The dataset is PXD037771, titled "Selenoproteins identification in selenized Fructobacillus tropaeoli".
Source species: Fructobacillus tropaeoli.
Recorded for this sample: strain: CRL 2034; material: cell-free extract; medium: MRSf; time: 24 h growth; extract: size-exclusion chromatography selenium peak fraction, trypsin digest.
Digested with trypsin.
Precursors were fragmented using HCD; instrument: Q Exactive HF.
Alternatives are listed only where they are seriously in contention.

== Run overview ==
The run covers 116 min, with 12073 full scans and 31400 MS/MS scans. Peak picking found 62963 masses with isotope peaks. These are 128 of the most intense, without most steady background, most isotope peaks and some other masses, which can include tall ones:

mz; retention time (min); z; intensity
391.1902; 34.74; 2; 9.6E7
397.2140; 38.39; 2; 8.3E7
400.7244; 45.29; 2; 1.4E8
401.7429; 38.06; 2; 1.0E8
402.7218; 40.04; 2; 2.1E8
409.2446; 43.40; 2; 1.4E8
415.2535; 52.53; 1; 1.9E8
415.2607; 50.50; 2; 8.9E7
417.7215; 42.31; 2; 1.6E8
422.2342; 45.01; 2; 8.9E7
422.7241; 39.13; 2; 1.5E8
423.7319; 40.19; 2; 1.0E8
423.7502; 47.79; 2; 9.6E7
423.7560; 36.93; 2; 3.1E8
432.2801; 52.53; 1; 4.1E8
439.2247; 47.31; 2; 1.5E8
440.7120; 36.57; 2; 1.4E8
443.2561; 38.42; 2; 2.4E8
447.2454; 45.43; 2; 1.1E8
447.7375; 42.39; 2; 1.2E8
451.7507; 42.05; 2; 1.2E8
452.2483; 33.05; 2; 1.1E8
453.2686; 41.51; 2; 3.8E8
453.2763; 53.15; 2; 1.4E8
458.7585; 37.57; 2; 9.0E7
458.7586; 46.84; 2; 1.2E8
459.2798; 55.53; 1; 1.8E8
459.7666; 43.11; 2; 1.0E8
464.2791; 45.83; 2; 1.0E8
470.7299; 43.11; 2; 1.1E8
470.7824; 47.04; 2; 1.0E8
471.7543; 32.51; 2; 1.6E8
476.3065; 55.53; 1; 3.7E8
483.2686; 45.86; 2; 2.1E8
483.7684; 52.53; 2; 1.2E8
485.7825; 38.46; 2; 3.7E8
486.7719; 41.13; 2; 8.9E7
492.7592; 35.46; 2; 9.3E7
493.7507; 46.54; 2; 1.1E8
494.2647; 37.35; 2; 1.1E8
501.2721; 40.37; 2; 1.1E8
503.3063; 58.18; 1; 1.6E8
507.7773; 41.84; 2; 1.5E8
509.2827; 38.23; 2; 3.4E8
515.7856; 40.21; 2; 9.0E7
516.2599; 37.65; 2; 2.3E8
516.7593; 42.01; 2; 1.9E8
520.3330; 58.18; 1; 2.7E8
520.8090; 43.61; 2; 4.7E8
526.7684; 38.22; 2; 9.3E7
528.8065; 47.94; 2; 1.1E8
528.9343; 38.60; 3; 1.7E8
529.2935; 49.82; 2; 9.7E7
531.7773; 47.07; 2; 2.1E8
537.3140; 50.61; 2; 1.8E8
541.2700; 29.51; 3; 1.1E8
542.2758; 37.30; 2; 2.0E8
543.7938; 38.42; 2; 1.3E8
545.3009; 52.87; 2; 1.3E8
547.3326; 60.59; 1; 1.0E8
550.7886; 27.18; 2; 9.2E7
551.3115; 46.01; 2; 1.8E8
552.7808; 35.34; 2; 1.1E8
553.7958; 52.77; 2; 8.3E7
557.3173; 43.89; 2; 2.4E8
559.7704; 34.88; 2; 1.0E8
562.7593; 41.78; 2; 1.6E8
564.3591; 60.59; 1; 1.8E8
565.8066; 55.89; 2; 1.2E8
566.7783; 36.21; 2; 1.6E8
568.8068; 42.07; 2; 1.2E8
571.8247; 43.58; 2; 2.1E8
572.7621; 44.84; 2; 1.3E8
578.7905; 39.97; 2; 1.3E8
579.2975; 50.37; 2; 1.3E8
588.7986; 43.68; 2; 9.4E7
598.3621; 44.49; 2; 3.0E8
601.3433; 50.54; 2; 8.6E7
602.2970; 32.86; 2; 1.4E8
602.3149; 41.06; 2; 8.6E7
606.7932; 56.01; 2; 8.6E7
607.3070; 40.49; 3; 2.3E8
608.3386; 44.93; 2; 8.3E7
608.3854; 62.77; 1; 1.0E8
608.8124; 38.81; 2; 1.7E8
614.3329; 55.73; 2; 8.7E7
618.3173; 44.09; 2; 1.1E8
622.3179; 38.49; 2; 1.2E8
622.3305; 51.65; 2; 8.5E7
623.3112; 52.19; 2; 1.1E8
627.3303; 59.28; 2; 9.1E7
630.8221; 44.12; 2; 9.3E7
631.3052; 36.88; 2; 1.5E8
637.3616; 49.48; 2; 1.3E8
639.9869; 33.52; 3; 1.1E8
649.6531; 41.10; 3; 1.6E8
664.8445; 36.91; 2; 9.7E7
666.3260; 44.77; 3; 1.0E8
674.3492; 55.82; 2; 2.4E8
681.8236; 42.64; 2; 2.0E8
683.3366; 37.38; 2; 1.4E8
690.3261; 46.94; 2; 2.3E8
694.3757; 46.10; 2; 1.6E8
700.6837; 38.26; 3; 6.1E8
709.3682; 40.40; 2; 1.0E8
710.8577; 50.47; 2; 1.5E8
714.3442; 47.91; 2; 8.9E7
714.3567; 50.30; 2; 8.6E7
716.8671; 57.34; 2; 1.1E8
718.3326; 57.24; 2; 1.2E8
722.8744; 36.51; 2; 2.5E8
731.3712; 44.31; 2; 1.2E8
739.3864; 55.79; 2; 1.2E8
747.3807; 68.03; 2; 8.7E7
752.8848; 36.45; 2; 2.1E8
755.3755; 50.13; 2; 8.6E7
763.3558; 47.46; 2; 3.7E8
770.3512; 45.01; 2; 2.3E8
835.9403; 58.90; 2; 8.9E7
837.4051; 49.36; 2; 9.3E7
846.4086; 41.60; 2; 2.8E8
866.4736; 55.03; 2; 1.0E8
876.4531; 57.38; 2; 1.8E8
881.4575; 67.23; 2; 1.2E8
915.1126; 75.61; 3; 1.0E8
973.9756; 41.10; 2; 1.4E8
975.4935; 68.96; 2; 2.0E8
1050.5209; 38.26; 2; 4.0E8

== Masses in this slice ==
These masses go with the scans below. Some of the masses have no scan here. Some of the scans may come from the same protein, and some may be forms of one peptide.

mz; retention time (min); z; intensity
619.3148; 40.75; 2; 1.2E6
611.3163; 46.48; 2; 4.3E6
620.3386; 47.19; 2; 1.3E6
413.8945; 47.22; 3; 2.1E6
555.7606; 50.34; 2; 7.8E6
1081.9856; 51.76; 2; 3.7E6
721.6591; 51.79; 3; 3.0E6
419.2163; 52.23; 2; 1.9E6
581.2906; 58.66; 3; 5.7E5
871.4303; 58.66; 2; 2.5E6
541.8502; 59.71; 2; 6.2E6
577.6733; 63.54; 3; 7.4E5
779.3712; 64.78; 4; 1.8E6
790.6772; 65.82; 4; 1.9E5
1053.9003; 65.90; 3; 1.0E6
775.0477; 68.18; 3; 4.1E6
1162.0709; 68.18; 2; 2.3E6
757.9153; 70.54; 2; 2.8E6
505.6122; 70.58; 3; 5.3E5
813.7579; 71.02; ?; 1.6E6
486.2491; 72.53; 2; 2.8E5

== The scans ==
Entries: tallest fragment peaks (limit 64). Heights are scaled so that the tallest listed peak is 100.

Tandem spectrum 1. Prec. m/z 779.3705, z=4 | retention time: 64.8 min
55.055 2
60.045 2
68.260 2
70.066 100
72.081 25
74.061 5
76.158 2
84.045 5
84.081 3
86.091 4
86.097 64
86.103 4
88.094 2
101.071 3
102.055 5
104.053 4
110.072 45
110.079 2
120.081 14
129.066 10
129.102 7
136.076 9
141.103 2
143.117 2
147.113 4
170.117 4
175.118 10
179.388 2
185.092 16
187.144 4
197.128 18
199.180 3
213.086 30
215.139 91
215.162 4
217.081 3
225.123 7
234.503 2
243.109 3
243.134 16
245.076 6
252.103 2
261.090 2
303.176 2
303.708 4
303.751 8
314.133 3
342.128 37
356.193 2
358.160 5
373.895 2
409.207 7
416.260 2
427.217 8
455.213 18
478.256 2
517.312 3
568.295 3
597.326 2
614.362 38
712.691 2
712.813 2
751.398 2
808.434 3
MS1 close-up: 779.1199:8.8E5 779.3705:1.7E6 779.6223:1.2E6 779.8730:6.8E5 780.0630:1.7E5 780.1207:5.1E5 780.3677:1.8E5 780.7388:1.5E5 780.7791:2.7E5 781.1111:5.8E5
Interpreted peaks: 60.045 is immonium S; 70.066 is immonium P; 72.081 is immonium V; 74.061 is immonium T; 84.045 is immonium E-H2O; 86.097 is immonium L/I; 101.071 is immonium Q; 102.055 is a1; 110.072 is immonium H; 120.081 is immonium F; 136.076 is immonium Y; 175.118 is y1; 185.092 is int. PD-CO; 213.086 is int. PD; 215.139 is a2; 217.081 is int. DE-CO; 225.123 is b2-H2O; 243.134 is b2; 245.076 is int. DE; 303.176 is y2; 342.128 is int. PDE; 358.160 is int. DEI; 416.260 is y3; 427.217 is a4; 455.213 is b4; 478.256 is y8 2+; 517.312 is y4; 568.295 is int. PDEIL; 597.326 is y5-NH3; 614.362 is y5; 808.434 is y7
Top hit: EIPDEILDQYHDGGFQSVN(+0.98)FGHPTIQR via the M+1 peak - 45%; else EIPDEILDQ(+0.98)YHDGGFQSVNFGHPTIQR via the M+1 peak - 20%; else EIPDEILDQYHDGGFQ(+0.98)SVNFGHPTIQR via the M+1 peak - 20%
Protein: Citrate lyase alpha chain (R53137_KAKDMLNK_00189, A0ABN9YJN4)

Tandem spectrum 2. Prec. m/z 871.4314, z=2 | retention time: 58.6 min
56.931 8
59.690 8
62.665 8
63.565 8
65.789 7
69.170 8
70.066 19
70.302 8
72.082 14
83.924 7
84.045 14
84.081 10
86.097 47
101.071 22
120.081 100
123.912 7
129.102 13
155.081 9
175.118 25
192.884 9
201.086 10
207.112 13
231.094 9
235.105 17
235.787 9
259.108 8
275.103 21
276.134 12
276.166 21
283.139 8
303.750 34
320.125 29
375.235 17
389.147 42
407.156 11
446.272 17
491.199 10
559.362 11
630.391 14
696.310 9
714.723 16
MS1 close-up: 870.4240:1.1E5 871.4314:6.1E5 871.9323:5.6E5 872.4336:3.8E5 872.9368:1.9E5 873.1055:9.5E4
Interpreted peaks: 72.082 is immonium V; 84.045 is immonium Q-NH3; 86.097 is immonium L/I; 101.071 is immonium Q; 120.081 is immonium F; 175.118 is y1; 207.112 is int. FS-CO; 235.105 is int. FS; 276.134 is int. FQ; 276.166 is y2; 320.125 is b3; 375.235 is y3; 389.147 is b4-H2O; 407.156 is b4; 446.272 is y4; 559.362 is y5; 630.391 is y6
Top hit: DGFSFQTGSGGAALAVTR - 90%
Protein: Citrate lyase alpha chain (R53137_KAKDMLNK_00189, A0ABN9YJN4)

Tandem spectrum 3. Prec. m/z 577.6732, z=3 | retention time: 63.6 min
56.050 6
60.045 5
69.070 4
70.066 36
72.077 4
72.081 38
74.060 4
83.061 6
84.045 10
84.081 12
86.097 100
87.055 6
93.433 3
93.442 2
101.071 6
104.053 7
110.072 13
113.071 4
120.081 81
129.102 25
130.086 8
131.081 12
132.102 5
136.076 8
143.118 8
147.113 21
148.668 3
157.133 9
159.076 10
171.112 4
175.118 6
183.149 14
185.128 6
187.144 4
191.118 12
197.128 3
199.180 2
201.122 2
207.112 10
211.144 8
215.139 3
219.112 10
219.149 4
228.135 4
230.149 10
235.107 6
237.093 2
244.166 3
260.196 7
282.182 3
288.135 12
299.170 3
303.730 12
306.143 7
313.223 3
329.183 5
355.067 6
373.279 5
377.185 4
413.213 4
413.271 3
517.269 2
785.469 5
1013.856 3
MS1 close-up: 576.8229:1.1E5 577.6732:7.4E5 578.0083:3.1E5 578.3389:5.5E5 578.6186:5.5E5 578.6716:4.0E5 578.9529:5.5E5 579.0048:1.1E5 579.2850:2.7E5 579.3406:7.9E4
Interpreted peaks: 60.045 is immonium S; 70.066 is immonium P; 72.081 is immonium V; 74.060 is y1 2+; 84.081 is immonium K-NH3; 86.097 is immonium L/I; 120.081 is immonium F; 129.102 is y1-H2O; 130.086 is y1-NH3; 131.081 is a2; 143.118 is int. LG-CO; 147.113 is y1; 157.133 is int. AL-CO; 159.076 is b2; 171.112 is int. LG; 185.128 is int. AL; 187.144 is y3 2+; 191.118 is int. FA-CO; 197.128 is int. IT-H2O; 201.122 is int. TV; 207.112 is int. SF-CO; 215.139 is int. IT; 219.112 is int. FA; 228.135 is int. LGG; 230.149 is int. TK; 235.107 is int. SF; 260.196 is y2; 288.135 is b3-H2O; 299.170 is int. ALGG; 306.143 is b3; 329.183 is int. GGIT; 373.279 is y3; 377.185 is b4; 785.469 is y7
Top hit: ASFALGGITKPTVDLLK - 90%
Protein: Citrate lyase alpha chain (R53137_KAKDMLNK_00189, A0ABN9YJN4)

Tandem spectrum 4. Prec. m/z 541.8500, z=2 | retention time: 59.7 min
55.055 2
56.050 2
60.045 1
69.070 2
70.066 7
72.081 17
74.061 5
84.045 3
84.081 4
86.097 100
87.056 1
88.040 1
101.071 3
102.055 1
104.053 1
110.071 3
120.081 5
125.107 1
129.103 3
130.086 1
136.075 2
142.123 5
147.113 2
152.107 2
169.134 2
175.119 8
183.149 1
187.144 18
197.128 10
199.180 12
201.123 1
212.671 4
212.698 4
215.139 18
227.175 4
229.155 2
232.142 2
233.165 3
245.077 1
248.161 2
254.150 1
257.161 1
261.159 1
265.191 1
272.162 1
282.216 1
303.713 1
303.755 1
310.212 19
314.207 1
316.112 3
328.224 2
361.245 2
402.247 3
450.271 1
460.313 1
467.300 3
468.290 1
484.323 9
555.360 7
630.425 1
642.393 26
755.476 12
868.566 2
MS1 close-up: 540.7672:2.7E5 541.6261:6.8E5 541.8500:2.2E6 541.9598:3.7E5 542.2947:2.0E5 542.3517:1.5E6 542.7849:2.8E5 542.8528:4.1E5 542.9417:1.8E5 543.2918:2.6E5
Interpreted peaks: 60.045 is immonium S; 70.066 is immonium P; 72.081 is immonium V; 74.061 is immonium T; 86.097 is immonium L/I; 175.119 is y1; 187.144 is a2; 197.128 is b2-H2O; 199.180 is int. II-CO; 201.123 is int. IS; 215.139 is b2; 227.175 is int. II; 254.150 is int. ISA-H2O; 257.161 is y2-NH3; 272.162 is int. ISA; 310.212 is b3-H2O; 314.207 is int. IIS; 328.224 is b3; 467.300 is y4-NH3; 484.323 is y4; 555.360 is y5; 642.393 is y6; 755.476 is y7; 868.566 is y8
Top hit: LTIISAPLVR - 99%
Protein: Citrate lyase alpha chain (R53137_KAKDMLNK_00189, A0ABN9YJN4)

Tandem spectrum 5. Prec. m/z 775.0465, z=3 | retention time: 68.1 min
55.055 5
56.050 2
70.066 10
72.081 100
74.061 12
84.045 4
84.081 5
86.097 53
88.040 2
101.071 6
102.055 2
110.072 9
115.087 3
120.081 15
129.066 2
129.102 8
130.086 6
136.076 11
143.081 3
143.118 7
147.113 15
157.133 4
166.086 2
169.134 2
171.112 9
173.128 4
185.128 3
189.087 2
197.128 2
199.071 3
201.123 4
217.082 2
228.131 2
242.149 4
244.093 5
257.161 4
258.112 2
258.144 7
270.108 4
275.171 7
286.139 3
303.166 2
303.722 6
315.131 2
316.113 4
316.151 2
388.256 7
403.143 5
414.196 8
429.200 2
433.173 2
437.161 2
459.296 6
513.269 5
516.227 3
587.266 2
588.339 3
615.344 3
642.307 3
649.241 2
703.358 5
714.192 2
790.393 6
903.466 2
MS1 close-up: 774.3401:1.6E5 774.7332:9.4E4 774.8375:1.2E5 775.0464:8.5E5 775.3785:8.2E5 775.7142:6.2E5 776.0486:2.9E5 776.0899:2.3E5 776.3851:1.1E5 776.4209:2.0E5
Interpreted peaks: 72.081 is immonium V; 74.061 is y1 2+; 84.045 is immonium E-H2O; 84.081 is immonium K-NH3; 86.097 is immonium L/I; 88.040 is immonium D; 101.071 is immonium Q; 102.055 is immonium E; 115.087 is int. AA-CO; 129.102 is y1-H2O; 130.086 is y1-NH3; 136.076 is immonium Y; 143.081 is int. AA; 143.118 is a2; 147.113 is y1; 157.133 is int. AL-CO; 171.112 is b2; 173.128 is int. TV-CO; 185.128 is int. AL; 189.087 is int. ES-CO; 199.071 is int. ES-H2O; 201.123 is int. TV; 217.082 is int. ES; 242.149 is int. LQ; 244.093 is int. DQ; 257.161 is y2-H2O; 258.144 is a3; 275.171 is y2; 286.139 is b3; 315.131 is int. ADQ; 316.113 is int. DEA; 316.151 is int. VES; 388.256 is y3; 403.143 is int. SDEA; 414.196 is b4; 429.200 is int. DEAL; 459.296 is y4; 513.269 is b5; 588.339 is y5; 642.307 is b6; 703.358 is y6; 790.393 is y7; 903.466 is y8
Top hit: VADQVESYADTVAALSDEALQK - 99%
Protein: Protein translocase subunit SecA (secA, A0ABM9MYS3)

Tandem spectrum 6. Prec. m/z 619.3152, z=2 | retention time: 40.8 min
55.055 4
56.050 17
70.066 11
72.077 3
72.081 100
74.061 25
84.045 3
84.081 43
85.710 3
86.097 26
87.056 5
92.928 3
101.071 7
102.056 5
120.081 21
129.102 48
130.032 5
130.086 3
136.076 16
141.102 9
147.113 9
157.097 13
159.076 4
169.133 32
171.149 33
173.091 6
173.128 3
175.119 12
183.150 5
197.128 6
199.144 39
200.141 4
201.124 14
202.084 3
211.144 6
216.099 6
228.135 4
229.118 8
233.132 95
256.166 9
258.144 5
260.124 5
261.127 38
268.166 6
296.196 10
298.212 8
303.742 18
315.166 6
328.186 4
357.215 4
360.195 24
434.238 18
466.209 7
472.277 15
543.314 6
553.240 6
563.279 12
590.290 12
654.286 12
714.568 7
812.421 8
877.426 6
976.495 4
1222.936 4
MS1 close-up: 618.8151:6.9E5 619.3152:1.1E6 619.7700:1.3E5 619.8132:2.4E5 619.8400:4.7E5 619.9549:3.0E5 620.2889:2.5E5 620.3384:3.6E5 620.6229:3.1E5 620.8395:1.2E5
Interpreted peaks: 72.081 is immonium V; 74.061 is immonium T; 86.097 is immonium L/I; 87.056 is immonium N; 129.102 is a2; 157.097 is b2; 175.119 is y1; 256.166 is b3; 315.166 is int. VTN; 357.215 is b4; 466.209 is y4; 553.240 is y5; 590.290 is y6-CH4SO; 654.286 is y6
Top hit: GVVTNITSSGM(+15.99)R - 99%
Protein: Citrate lyase alpha chain (R53137_KAKDMLNK_00189, A0ABN9YJN4)

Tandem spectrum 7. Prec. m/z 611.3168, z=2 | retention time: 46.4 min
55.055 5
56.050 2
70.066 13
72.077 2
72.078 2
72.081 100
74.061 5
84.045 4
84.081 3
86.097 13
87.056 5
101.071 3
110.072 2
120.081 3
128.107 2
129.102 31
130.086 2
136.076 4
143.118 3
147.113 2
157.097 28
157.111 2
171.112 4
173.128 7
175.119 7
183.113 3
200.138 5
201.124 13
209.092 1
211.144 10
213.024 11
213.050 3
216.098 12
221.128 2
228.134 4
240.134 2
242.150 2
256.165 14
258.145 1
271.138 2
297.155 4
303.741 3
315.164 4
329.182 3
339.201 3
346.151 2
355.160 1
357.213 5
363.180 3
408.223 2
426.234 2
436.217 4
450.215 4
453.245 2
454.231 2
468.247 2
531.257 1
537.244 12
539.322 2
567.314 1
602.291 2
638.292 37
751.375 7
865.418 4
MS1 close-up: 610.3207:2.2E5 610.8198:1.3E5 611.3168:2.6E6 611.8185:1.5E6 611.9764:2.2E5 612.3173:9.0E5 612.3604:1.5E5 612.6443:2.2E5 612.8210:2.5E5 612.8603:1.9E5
Relative to scan 6, the neutral mass is about 16.00 Da lighter. Recurring here: that scan's b2, b3, b4 and y1. Moved by the same mass: scan 6's y4 to 450.215, y5 to 537.244, y6 to 638.292.
Interpreted peaks: 72.081 is immonium V; 74.061 is immonium T; 86.097 is immonium L/I; 87.056 is immonium N; 129.102 is a2; 157.097 is b2; 173.128 is int. VT-CO; 175.119 is y1; 183.113 is int. VT-H2O; 200.138 is int. NI-CO; 201.124 is int. VT; 216.098 is int. TN; 228.134 is int. NI; 256.165 is b3; 297.155 is int. VTN-H2O; 315.164 is int. VTN; 329.182 is int. TNI; 339.201 is b4-H2O; 346.151 is y3-NH3; 357.213 is b4; 363.180 is y3; 450.215 is y4; 453.245 is b5-H2O; 454.231 is b5-NH3; 537.244 is y5; 567.314 is b6-NH3; 638.292 is y6; 751.375 is y7; 865.418 is y8
Top hit: GVVTNITSSGMR - 99%
Protein: Citrate lyase alpha chain (R53137_KAKDMLNK_00189, A0ABN9YJN4)

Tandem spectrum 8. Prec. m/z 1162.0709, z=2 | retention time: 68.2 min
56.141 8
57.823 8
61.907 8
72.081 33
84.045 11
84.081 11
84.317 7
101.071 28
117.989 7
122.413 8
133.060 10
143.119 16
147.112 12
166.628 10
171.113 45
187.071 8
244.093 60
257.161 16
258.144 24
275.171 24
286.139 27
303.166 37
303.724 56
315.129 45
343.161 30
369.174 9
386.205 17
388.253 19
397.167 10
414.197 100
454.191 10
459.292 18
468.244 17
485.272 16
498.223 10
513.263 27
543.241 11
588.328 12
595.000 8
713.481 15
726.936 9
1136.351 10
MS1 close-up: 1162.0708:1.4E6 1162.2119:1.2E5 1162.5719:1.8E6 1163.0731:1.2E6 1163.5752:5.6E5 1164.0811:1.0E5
The same neutral mass as scan 5, at another charge and at about the same time. Recurring here: scan 5's b3, b4, b5, y1, y2, y3, y4 and y5.
Interpreted peaks: 72.081 is immonium V; 84.045 is immonium E-H2O; 84.081 is immonium K-NH3; 101.071 is immonium Q; 143.119 is a2; 147.112 is y1; 171.113 is b2; 187.071 is int. AD; 244.093 is int. DQ; 257.161 is y2-H2O; 258.144 is a3; 275.171 is y2; 286.139 is b3; 315.129 is int. ADQ; 343.161 is int. DQV; 386.205 is a4; 388.253 is y3; 397.167 is b4-NH3; 414.197 is b4; 459.292 is y4; 485.272 is a5; 513.263 is b5; 588.328 is y5
Top hit: VADQVESYADTVAALSDEALQK - 90%
Protein: Protein translocase subunit SecA (secA, A0ABM9MYS3)

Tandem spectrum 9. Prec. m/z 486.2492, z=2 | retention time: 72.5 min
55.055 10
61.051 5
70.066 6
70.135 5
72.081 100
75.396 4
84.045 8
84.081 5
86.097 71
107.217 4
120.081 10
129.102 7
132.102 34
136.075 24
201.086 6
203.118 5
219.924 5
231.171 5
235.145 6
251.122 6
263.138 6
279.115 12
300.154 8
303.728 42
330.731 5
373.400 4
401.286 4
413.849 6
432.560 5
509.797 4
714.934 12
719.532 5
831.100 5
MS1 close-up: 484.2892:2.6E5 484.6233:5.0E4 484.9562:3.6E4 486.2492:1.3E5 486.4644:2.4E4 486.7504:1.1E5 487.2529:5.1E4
Interpreted peaks: none
Top hit: none found

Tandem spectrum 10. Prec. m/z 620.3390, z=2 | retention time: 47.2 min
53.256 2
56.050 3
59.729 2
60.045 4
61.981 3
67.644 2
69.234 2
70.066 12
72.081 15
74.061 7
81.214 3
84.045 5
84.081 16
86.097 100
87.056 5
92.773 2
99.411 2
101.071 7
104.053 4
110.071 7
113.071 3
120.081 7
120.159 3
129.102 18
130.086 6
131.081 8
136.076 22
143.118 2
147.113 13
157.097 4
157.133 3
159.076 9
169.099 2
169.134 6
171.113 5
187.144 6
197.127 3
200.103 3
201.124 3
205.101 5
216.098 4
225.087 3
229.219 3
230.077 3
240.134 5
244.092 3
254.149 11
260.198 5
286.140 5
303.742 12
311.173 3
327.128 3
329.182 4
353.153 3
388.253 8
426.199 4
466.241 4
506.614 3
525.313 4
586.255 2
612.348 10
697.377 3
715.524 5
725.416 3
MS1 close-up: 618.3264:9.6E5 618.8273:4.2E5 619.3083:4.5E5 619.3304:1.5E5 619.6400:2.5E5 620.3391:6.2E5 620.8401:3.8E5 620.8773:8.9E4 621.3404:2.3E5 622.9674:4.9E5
Interpreted peaks: 60.045 is immonium S; 74.061 is immonium T; 84.081 is immonium K-NH3; 86.097 is immonium L/I; 110.071 is immonium H; 129.102 is y1-H2O; 130.086 is y1-NH3; 131.081 is a2; 143.118 is int. LG-CO; 147.113 is y1; 159.076 is b2; 171.113 is int. LG; 201.124 is int. IS; 244.092 is int. GDA; 254.149 is b3-H2O; 260.198 is y2; 286.140 is int. LGD; 311.173 is b4-H2O; 329.182 is b4; 388.253 is y4; 426.199 is b5-H2O; 525.313 is y5; 612.348 is y6; 725.416 is y7
Top hit: GTLGDAISHGALK - 99%
Protein: Citrate lyase alpha chain (R53137_KAKDMLNK_00189, A0ABN9YJN4)

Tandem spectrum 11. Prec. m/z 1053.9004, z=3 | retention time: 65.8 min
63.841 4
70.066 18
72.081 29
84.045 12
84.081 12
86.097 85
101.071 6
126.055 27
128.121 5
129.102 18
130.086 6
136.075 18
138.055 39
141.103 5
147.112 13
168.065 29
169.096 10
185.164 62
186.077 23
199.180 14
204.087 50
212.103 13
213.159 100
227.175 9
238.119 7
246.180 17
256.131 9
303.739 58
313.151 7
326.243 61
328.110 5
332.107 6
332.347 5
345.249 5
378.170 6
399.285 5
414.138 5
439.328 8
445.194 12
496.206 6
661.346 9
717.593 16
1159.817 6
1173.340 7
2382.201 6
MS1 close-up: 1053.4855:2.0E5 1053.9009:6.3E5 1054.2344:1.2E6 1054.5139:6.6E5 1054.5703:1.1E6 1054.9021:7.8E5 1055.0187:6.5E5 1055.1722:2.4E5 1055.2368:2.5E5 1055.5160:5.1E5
Interpreted peaks: 70.066 is immonium P; 72.081 is immonium V; 84.045 is immonium E-H2O; 84.081 is immonium K-NH3; 86.097 is immonium L/I; 101.071 is immonium Q; 129.102 is y1-H2O; 130.086 is y1-NH3; 136.075 is immonium Y; 141.103 is int. PA-CO; 147.112 is y1; 169.096 is int. PA; 185.164 is a2; 199.180 is int. LI-CO; 212.103 is int. PN; 213.159 is b2; 227.175 is int. LI; 238.119 is int. PAS-H2O; 246.180 is y2; 256.131 is int. PAS; 313.151 is int. PNT; 326.243 is b3; 332.107 is int. TDD; 345.249 is y3; 439.328 is b4; 445.194 is int. ITDD; 661.346 is y11 2+
Top hit: LVLITDDLKPYPNTPASIQQTEVDYVVK - 90%
Protein: Citrate lyase alpha chain (R53137_KAKDMLNK_00189, A0ABN9YJN4)

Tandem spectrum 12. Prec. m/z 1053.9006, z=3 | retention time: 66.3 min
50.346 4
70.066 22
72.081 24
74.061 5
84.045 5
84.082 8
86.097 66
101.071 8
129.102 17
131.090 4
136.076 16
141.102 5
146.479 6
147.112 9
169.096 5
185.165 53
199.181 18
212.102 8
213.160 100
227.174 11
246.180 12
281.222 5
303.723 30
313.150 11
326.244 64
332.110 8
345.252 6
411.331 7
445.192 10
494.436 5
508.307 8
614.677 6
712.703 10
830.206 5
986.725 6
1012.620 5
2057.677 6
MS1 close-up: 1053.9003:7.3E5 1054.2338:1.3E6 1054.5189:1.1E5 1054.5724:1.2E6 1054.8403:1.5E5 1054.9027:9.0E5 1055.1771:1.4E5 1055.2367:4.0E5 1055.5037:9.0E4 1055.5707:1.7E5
The same precursor as scan 11 and at about the same time. The peaks in common include that scan's b2, b3, y1, y2 and y3.
Interpreted peaks: 70.066 is immonium P; 72.081 is immonium V; 74.061 is y1 2+; 84.045 is immonium E-H2O; 84.082 is immonium K-NH3; 86.097 is immonium L/I; 101.071 is immonium Q; 129.102 is y1-H2O; 136.076 is immonium Y; 141.102 is int. PA-CO; 147.112 is y1; 169.096 is int. PA; 185.165 is a2; 199.181 is int. LI-CO; 212.102 is int. PN; 213.160 is b2; 227.174 is int. LI; 246.180 is y2; 313.150 is int. PNT; 326.244 is b3; 332.110 is int. TDD; 345.252 is y3; 445.192 is int. ITDD; 508.307 is y4
Top hit: LVLITDDLKPYPNTPASIQQTEVDYVVK - 60%
Protein: Citrate lyase alpha chain (R53137_KAKDMLNK_00189, A0ABN9YJN4), if the peptide is right

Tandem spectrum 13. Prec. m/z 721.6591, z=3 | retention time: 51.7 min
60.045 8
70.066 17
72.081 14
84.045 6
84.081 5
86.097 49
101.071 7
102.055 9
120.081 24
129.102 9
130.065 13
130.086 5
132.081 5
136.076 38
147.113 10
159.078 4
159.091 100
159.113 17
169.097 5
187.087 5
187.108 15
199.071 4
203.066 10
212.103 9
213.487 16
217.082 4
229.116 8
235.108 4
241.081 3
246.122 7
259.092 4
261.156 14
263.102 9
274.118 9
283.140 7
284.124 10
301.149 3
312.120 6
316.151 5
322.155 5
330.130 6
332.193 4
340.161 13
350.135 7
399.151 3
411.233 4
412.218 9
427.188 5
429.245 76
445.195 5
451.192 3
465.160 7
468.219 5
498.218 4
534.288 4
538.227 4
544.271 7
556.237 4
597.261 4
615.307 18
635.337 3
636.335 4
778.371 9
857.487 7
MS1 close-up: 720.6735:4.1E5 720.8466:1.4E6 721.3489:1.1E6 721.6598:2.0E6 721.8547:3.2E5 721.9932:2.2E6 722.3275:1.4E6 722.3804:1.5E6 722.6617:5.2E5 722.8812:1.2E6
Interpreted peaks: 60.045 is immonium S; 70.066 is immonium P; 84.045 is immonium E-H2O; 84.081 is immonium K-NH3; 86.097 is immonium L/I; 101.071 is immonium Q; 102.055 is a1; 129.102 is y1-H2O; 130.086 is y1-NH3; 136.076 is immonium Y; 147.113 is y1; 159.078 is int. AS; 159.091 is immonium W; 169.097 is int. PA; 199.071 is b2-H2O; 212.103 is int. PN; 217.082 is b2; 229.116 is int. ID; 235.108 is int. YA; 246.122 is int. SW-CO; 261.156 is y2; 274.118 is int. SW; 283.140 is int. PAN; 284.124 is int. ADP; 332.193 is y3; 340.161 is int. PNQ; 411.233 is y4-H2O; 412.218 is y4-NH3; 429.245 is y4; 468.219 is int. PNQQ; 538.227 is b5-H2O; 544.271 is y5; 556.237 is b5; 597.261 is int. PNQQE; 615.307 is y6; 778.371 is y7
Top hit: ESPNQQEIDASWYADPANK - 99%
Protein: Citrate lyase alpha chain (R53137_KAKDMLNK_00189, A0ABN9YJN4)
Probable second peptide in the scan: SDFDVELTSAGTAK/2 at m/z 720.85, with 203.066 is b2; 350.135 is b3; 465.160 is b4; 534.288 is y6; 635.337 is y7

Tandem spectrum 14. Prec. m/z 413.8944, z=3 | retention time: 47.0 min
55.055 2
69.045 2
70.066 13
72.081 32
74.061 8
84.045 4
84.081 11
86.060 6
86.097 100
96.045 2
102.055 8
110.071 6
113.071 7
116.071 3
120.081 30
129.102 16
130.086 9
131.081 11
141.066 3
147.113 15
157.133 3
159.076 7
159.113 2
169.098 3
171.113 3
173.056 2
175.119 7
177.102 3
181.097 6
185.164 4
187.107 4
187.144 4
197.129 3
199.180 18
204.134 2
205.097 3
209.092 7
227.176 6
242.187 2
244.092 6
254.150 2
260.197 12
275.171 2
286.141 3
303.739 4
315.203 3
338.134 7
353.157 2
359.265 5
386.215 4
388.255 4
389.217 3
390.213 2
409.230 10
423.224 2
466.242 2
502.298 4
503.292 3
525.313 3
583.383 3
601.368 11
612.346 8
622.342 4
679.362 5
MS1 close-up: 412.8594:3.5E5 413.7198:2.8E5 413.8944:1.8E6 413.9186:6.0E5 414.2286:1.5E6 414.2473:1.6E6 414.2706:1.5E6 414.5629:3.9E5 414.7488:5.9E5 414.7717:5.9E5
Same neutral mass as scan 10, at another charge and at about the same time. The peaks in common include scan 10's b2, y1, y2, y4, y5 and y6.
Interpreted peaks: 74.061 is y1 2+; 84.081 is immonium K-NH3; 86.097 is immonium L/I; 110.071 is immonium H; 129.102 is y1-H2O; 130.086 is y1-NH3; 131.081 is a2; 141.066 is b2-H2O; 147.113 is y1; 159.076 is b2; 242.187 is y2-H2O; 244.092 is int. GDA; 254.150 is b3-H2O; 260.197 is y2; 286.141 is int. LGD; 353.157 is int. SHGA; 388.255 is y4; 525.313 is y5; 612.346 is y6
Top hit: GTLGDAISHGALK - 99%
Protein: Citrate lyase alpha chain (R53137_KAKDMLNK_00189, A0ABN9YJN4)

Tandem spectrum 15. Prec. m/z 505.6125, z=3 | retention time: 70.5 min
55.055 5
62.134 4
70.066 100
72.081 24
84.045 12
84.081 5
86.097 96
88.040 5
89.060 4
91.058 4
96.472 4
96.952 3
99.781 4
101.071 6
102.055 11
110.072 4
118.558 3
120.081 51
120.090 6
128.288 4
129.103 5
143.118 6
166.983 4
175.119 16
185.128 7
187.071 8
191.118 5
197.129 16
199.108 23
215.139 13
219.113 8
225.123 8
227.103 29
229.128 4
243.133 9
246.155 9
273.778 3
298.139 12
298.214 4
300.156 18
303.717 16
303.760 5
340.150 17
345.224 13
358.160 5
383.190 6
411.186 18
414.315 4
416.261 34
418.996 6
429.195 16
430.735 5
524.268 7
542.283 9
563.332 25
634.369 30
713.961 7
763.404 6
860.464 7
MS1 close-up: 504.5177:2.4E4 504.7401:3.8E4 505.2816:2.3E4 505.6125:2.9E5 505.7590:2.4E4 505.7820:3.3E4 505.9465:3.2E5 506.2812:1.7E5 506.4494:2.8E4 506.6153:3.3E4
Interpreted peaks: 70.066 is immonium P; 72.081 is immonium V; 84.045 is immonium E-H2O; 86.097 is immonium L/I; 88.040 is immonium D; 102.055 is a1; 120.081 is immonium F; 175.119 is y1; 185.128 is int. AL; 187.071 is int. DA; 191.118 is int. AF-CO; 199.108 is int. PE-CO; 215.139 is a2; 219.113 is int. AF; 225.123 is b2-H2O; 227.103 is int. PE; 229.128 is y2-NH3; 243.133 is b2; 246.155 is y2; 298.139 is int. PEA; 298.214 is int. ALL; 300.156 is int. LDA; 340.150 is b3-H2O; 345.224 is y3; 358.160 is b3; 411.186 is b4-H2O; 416.261 is y4; 429.195 is b4; 430.735 is y8 2+; 524.268 is b5-H2O; 542.283 is b5; 563.332 is y5; 634.369 is y6; 763.404 is y7; 860.464 is y8
Top hit: ELDALLPEAFAVAR - 99%
Protein: Protein translocase subunit SecA (secA, A0ABM9MYS3)

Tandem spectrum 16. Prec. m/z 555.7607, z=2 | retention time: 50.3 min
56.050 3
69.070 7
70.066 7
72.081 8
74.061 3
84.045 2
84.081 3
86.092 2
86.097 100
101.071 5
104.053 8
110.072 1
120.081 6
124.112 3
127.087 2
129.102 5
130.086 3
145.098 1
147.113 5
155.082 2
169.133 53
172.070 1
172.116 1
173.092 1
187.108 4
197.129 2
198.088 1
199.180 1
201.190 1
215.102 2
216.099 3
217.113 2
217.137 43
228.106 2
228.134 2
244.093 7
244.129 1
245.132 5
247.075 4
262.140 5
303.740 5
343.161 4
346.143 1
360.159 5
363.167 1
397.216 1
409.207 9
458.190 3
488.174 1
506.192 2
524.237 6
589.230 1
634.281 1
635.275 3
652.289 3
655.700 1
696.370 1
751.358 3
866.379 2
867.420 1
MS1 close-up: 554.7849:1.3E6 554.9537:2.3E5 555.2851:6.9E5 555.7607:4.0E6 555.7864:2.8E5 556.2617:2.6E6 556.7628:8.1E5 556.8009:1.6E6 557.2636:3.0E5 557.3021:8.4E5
Interpreted peaks: 72.081 is immonium V; 84.045 is immonium Q-NH3; 84.081 is immonium K-NH3; 86.097 is immonium L/I; 101.071 is immonium Q; 104.053 is immonium M; 120.081 is immonium F; 129.102 is y1-H2O; 130.086 is y1-NH3; 147.113 is y1; 187.108 is int. DV-CO; 215.102 is int. DV; 216.099 is int. QD-CO; 217.137 is a2; 228.134 is int. VQ; 244.093 is int. QD; 244.129 is y2-H2O; 245.132 is b2; 247.075 is int. MD; 262.140 is y2; 343.161 is int. DVQ; 346.143 is int. MDV; 360.159 is b3; 409.207 is y3; 458.190 is int. DVQD; 524.237 is y4; 634.281 is y5-H2O; 635.275 is y5-NH3; 652.289 is y5; 751.358 is y6; 866.379 is y7
Top hit: IMDVQDFDK - 99%
Protein: Citrate lyase alpha chain (R53137_KAKDMLNK_00189, A0ABN9YJN4)

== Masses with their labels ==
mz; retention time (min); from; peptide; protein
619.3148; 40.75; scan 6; GVVTNITSSGM(+15.99)R; Citrate lyase alpha chain (A0ABN9YJN4)
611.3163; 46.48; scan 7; GVVTNITSSGMR; Citrate lyase alpha chain (A0ABN9YJN4)
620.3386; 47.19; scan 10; GTLGDAISHGALK; Citrate lyase alpha chain (A0ABN9YJN4)
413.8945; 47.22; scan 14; GTLGDAISHGALK; Citrate lyase alpha chain (A0ABN9YJN4)
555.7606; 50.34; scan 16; IMDVQDFDK; Citrate lyase alpha chain (A0ABN9YJN4)
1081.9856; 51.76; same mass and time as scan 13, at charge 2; ESPNQQEIDASWYADPANK; Citrate lyase alpha chain (A0ABN9YJN4)
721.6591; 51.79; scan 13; ESPNQQEIDASWYADPANK; Citrate lyase alpha chain (A0ABN9YJN4)
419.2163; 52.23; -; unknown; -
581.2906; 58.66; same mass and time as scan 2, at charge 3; DGFSFQTGSGGAALAVTR; Citrate lyase alpha chain (A0ABN9YJN4)
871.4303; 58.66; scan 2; DGFSFQTGSGGAALAVTR; Citrate lyase alpha chain (A0ABN9YJN4)
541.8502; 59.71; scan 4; LTIISAPLVR; Citrate lyase alpha chain (A0ABN9YJN4)
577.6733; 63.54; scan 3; ASFALGGITKPTVDLLK; Citrate lyase alpha chain (A0ABN9YJN4)
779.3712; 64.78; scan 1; EIPDEILDQYHDGGFQSVN(+0.98)FGHPTIQR via the M+1 peak (uncertain); Citrate lyase alpha chain (A0ABN9YJN4)
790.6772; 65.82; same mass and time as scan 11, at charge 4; LVLITDDLKPYPNTPASIQQTEVDYVVK; Citrate lyase alpha chain (A0ABN9YJN4)
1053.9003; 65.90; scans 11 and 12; LVLITDDLKPYPNTPASIQQTEVDYVVK; Citrate lyase alpha chain (A0ABN9YJN4)
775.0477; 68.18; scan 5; VADQVESYADTVAALSDEALQK; secA
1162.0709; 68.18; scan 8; VADQVESYADTVAALSDEALQK; secA
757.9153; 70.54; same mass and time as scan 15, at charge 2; ELDALLPEAFAVAR; secA
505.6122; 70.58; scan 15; ELDALLPEAFAVAR; secA
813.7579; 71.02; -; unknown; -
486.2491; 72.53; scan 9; unknown; -

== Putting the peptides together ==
- Scans 1, 2, 3, 4, 6, 7, 10, 11, 13, 14 and 16: 9 peptides of Citrate lyase alpha chain (R53137_KAKDMLNK_00189, A0ABN9YJN4). These scans cover residues 8-34, 116-140, 203-230, 272-289, 302-318, 325-333, 341-359 and 407-416 of its 512 residues. Scan 12 may belong here too.
- Scans 5, 8 and 15: 2 peptides of Protein translocase subunit SecA (secA, A0ABM9MYS3). These scans cover residues 36-57 and 86-99 of its 817 residues.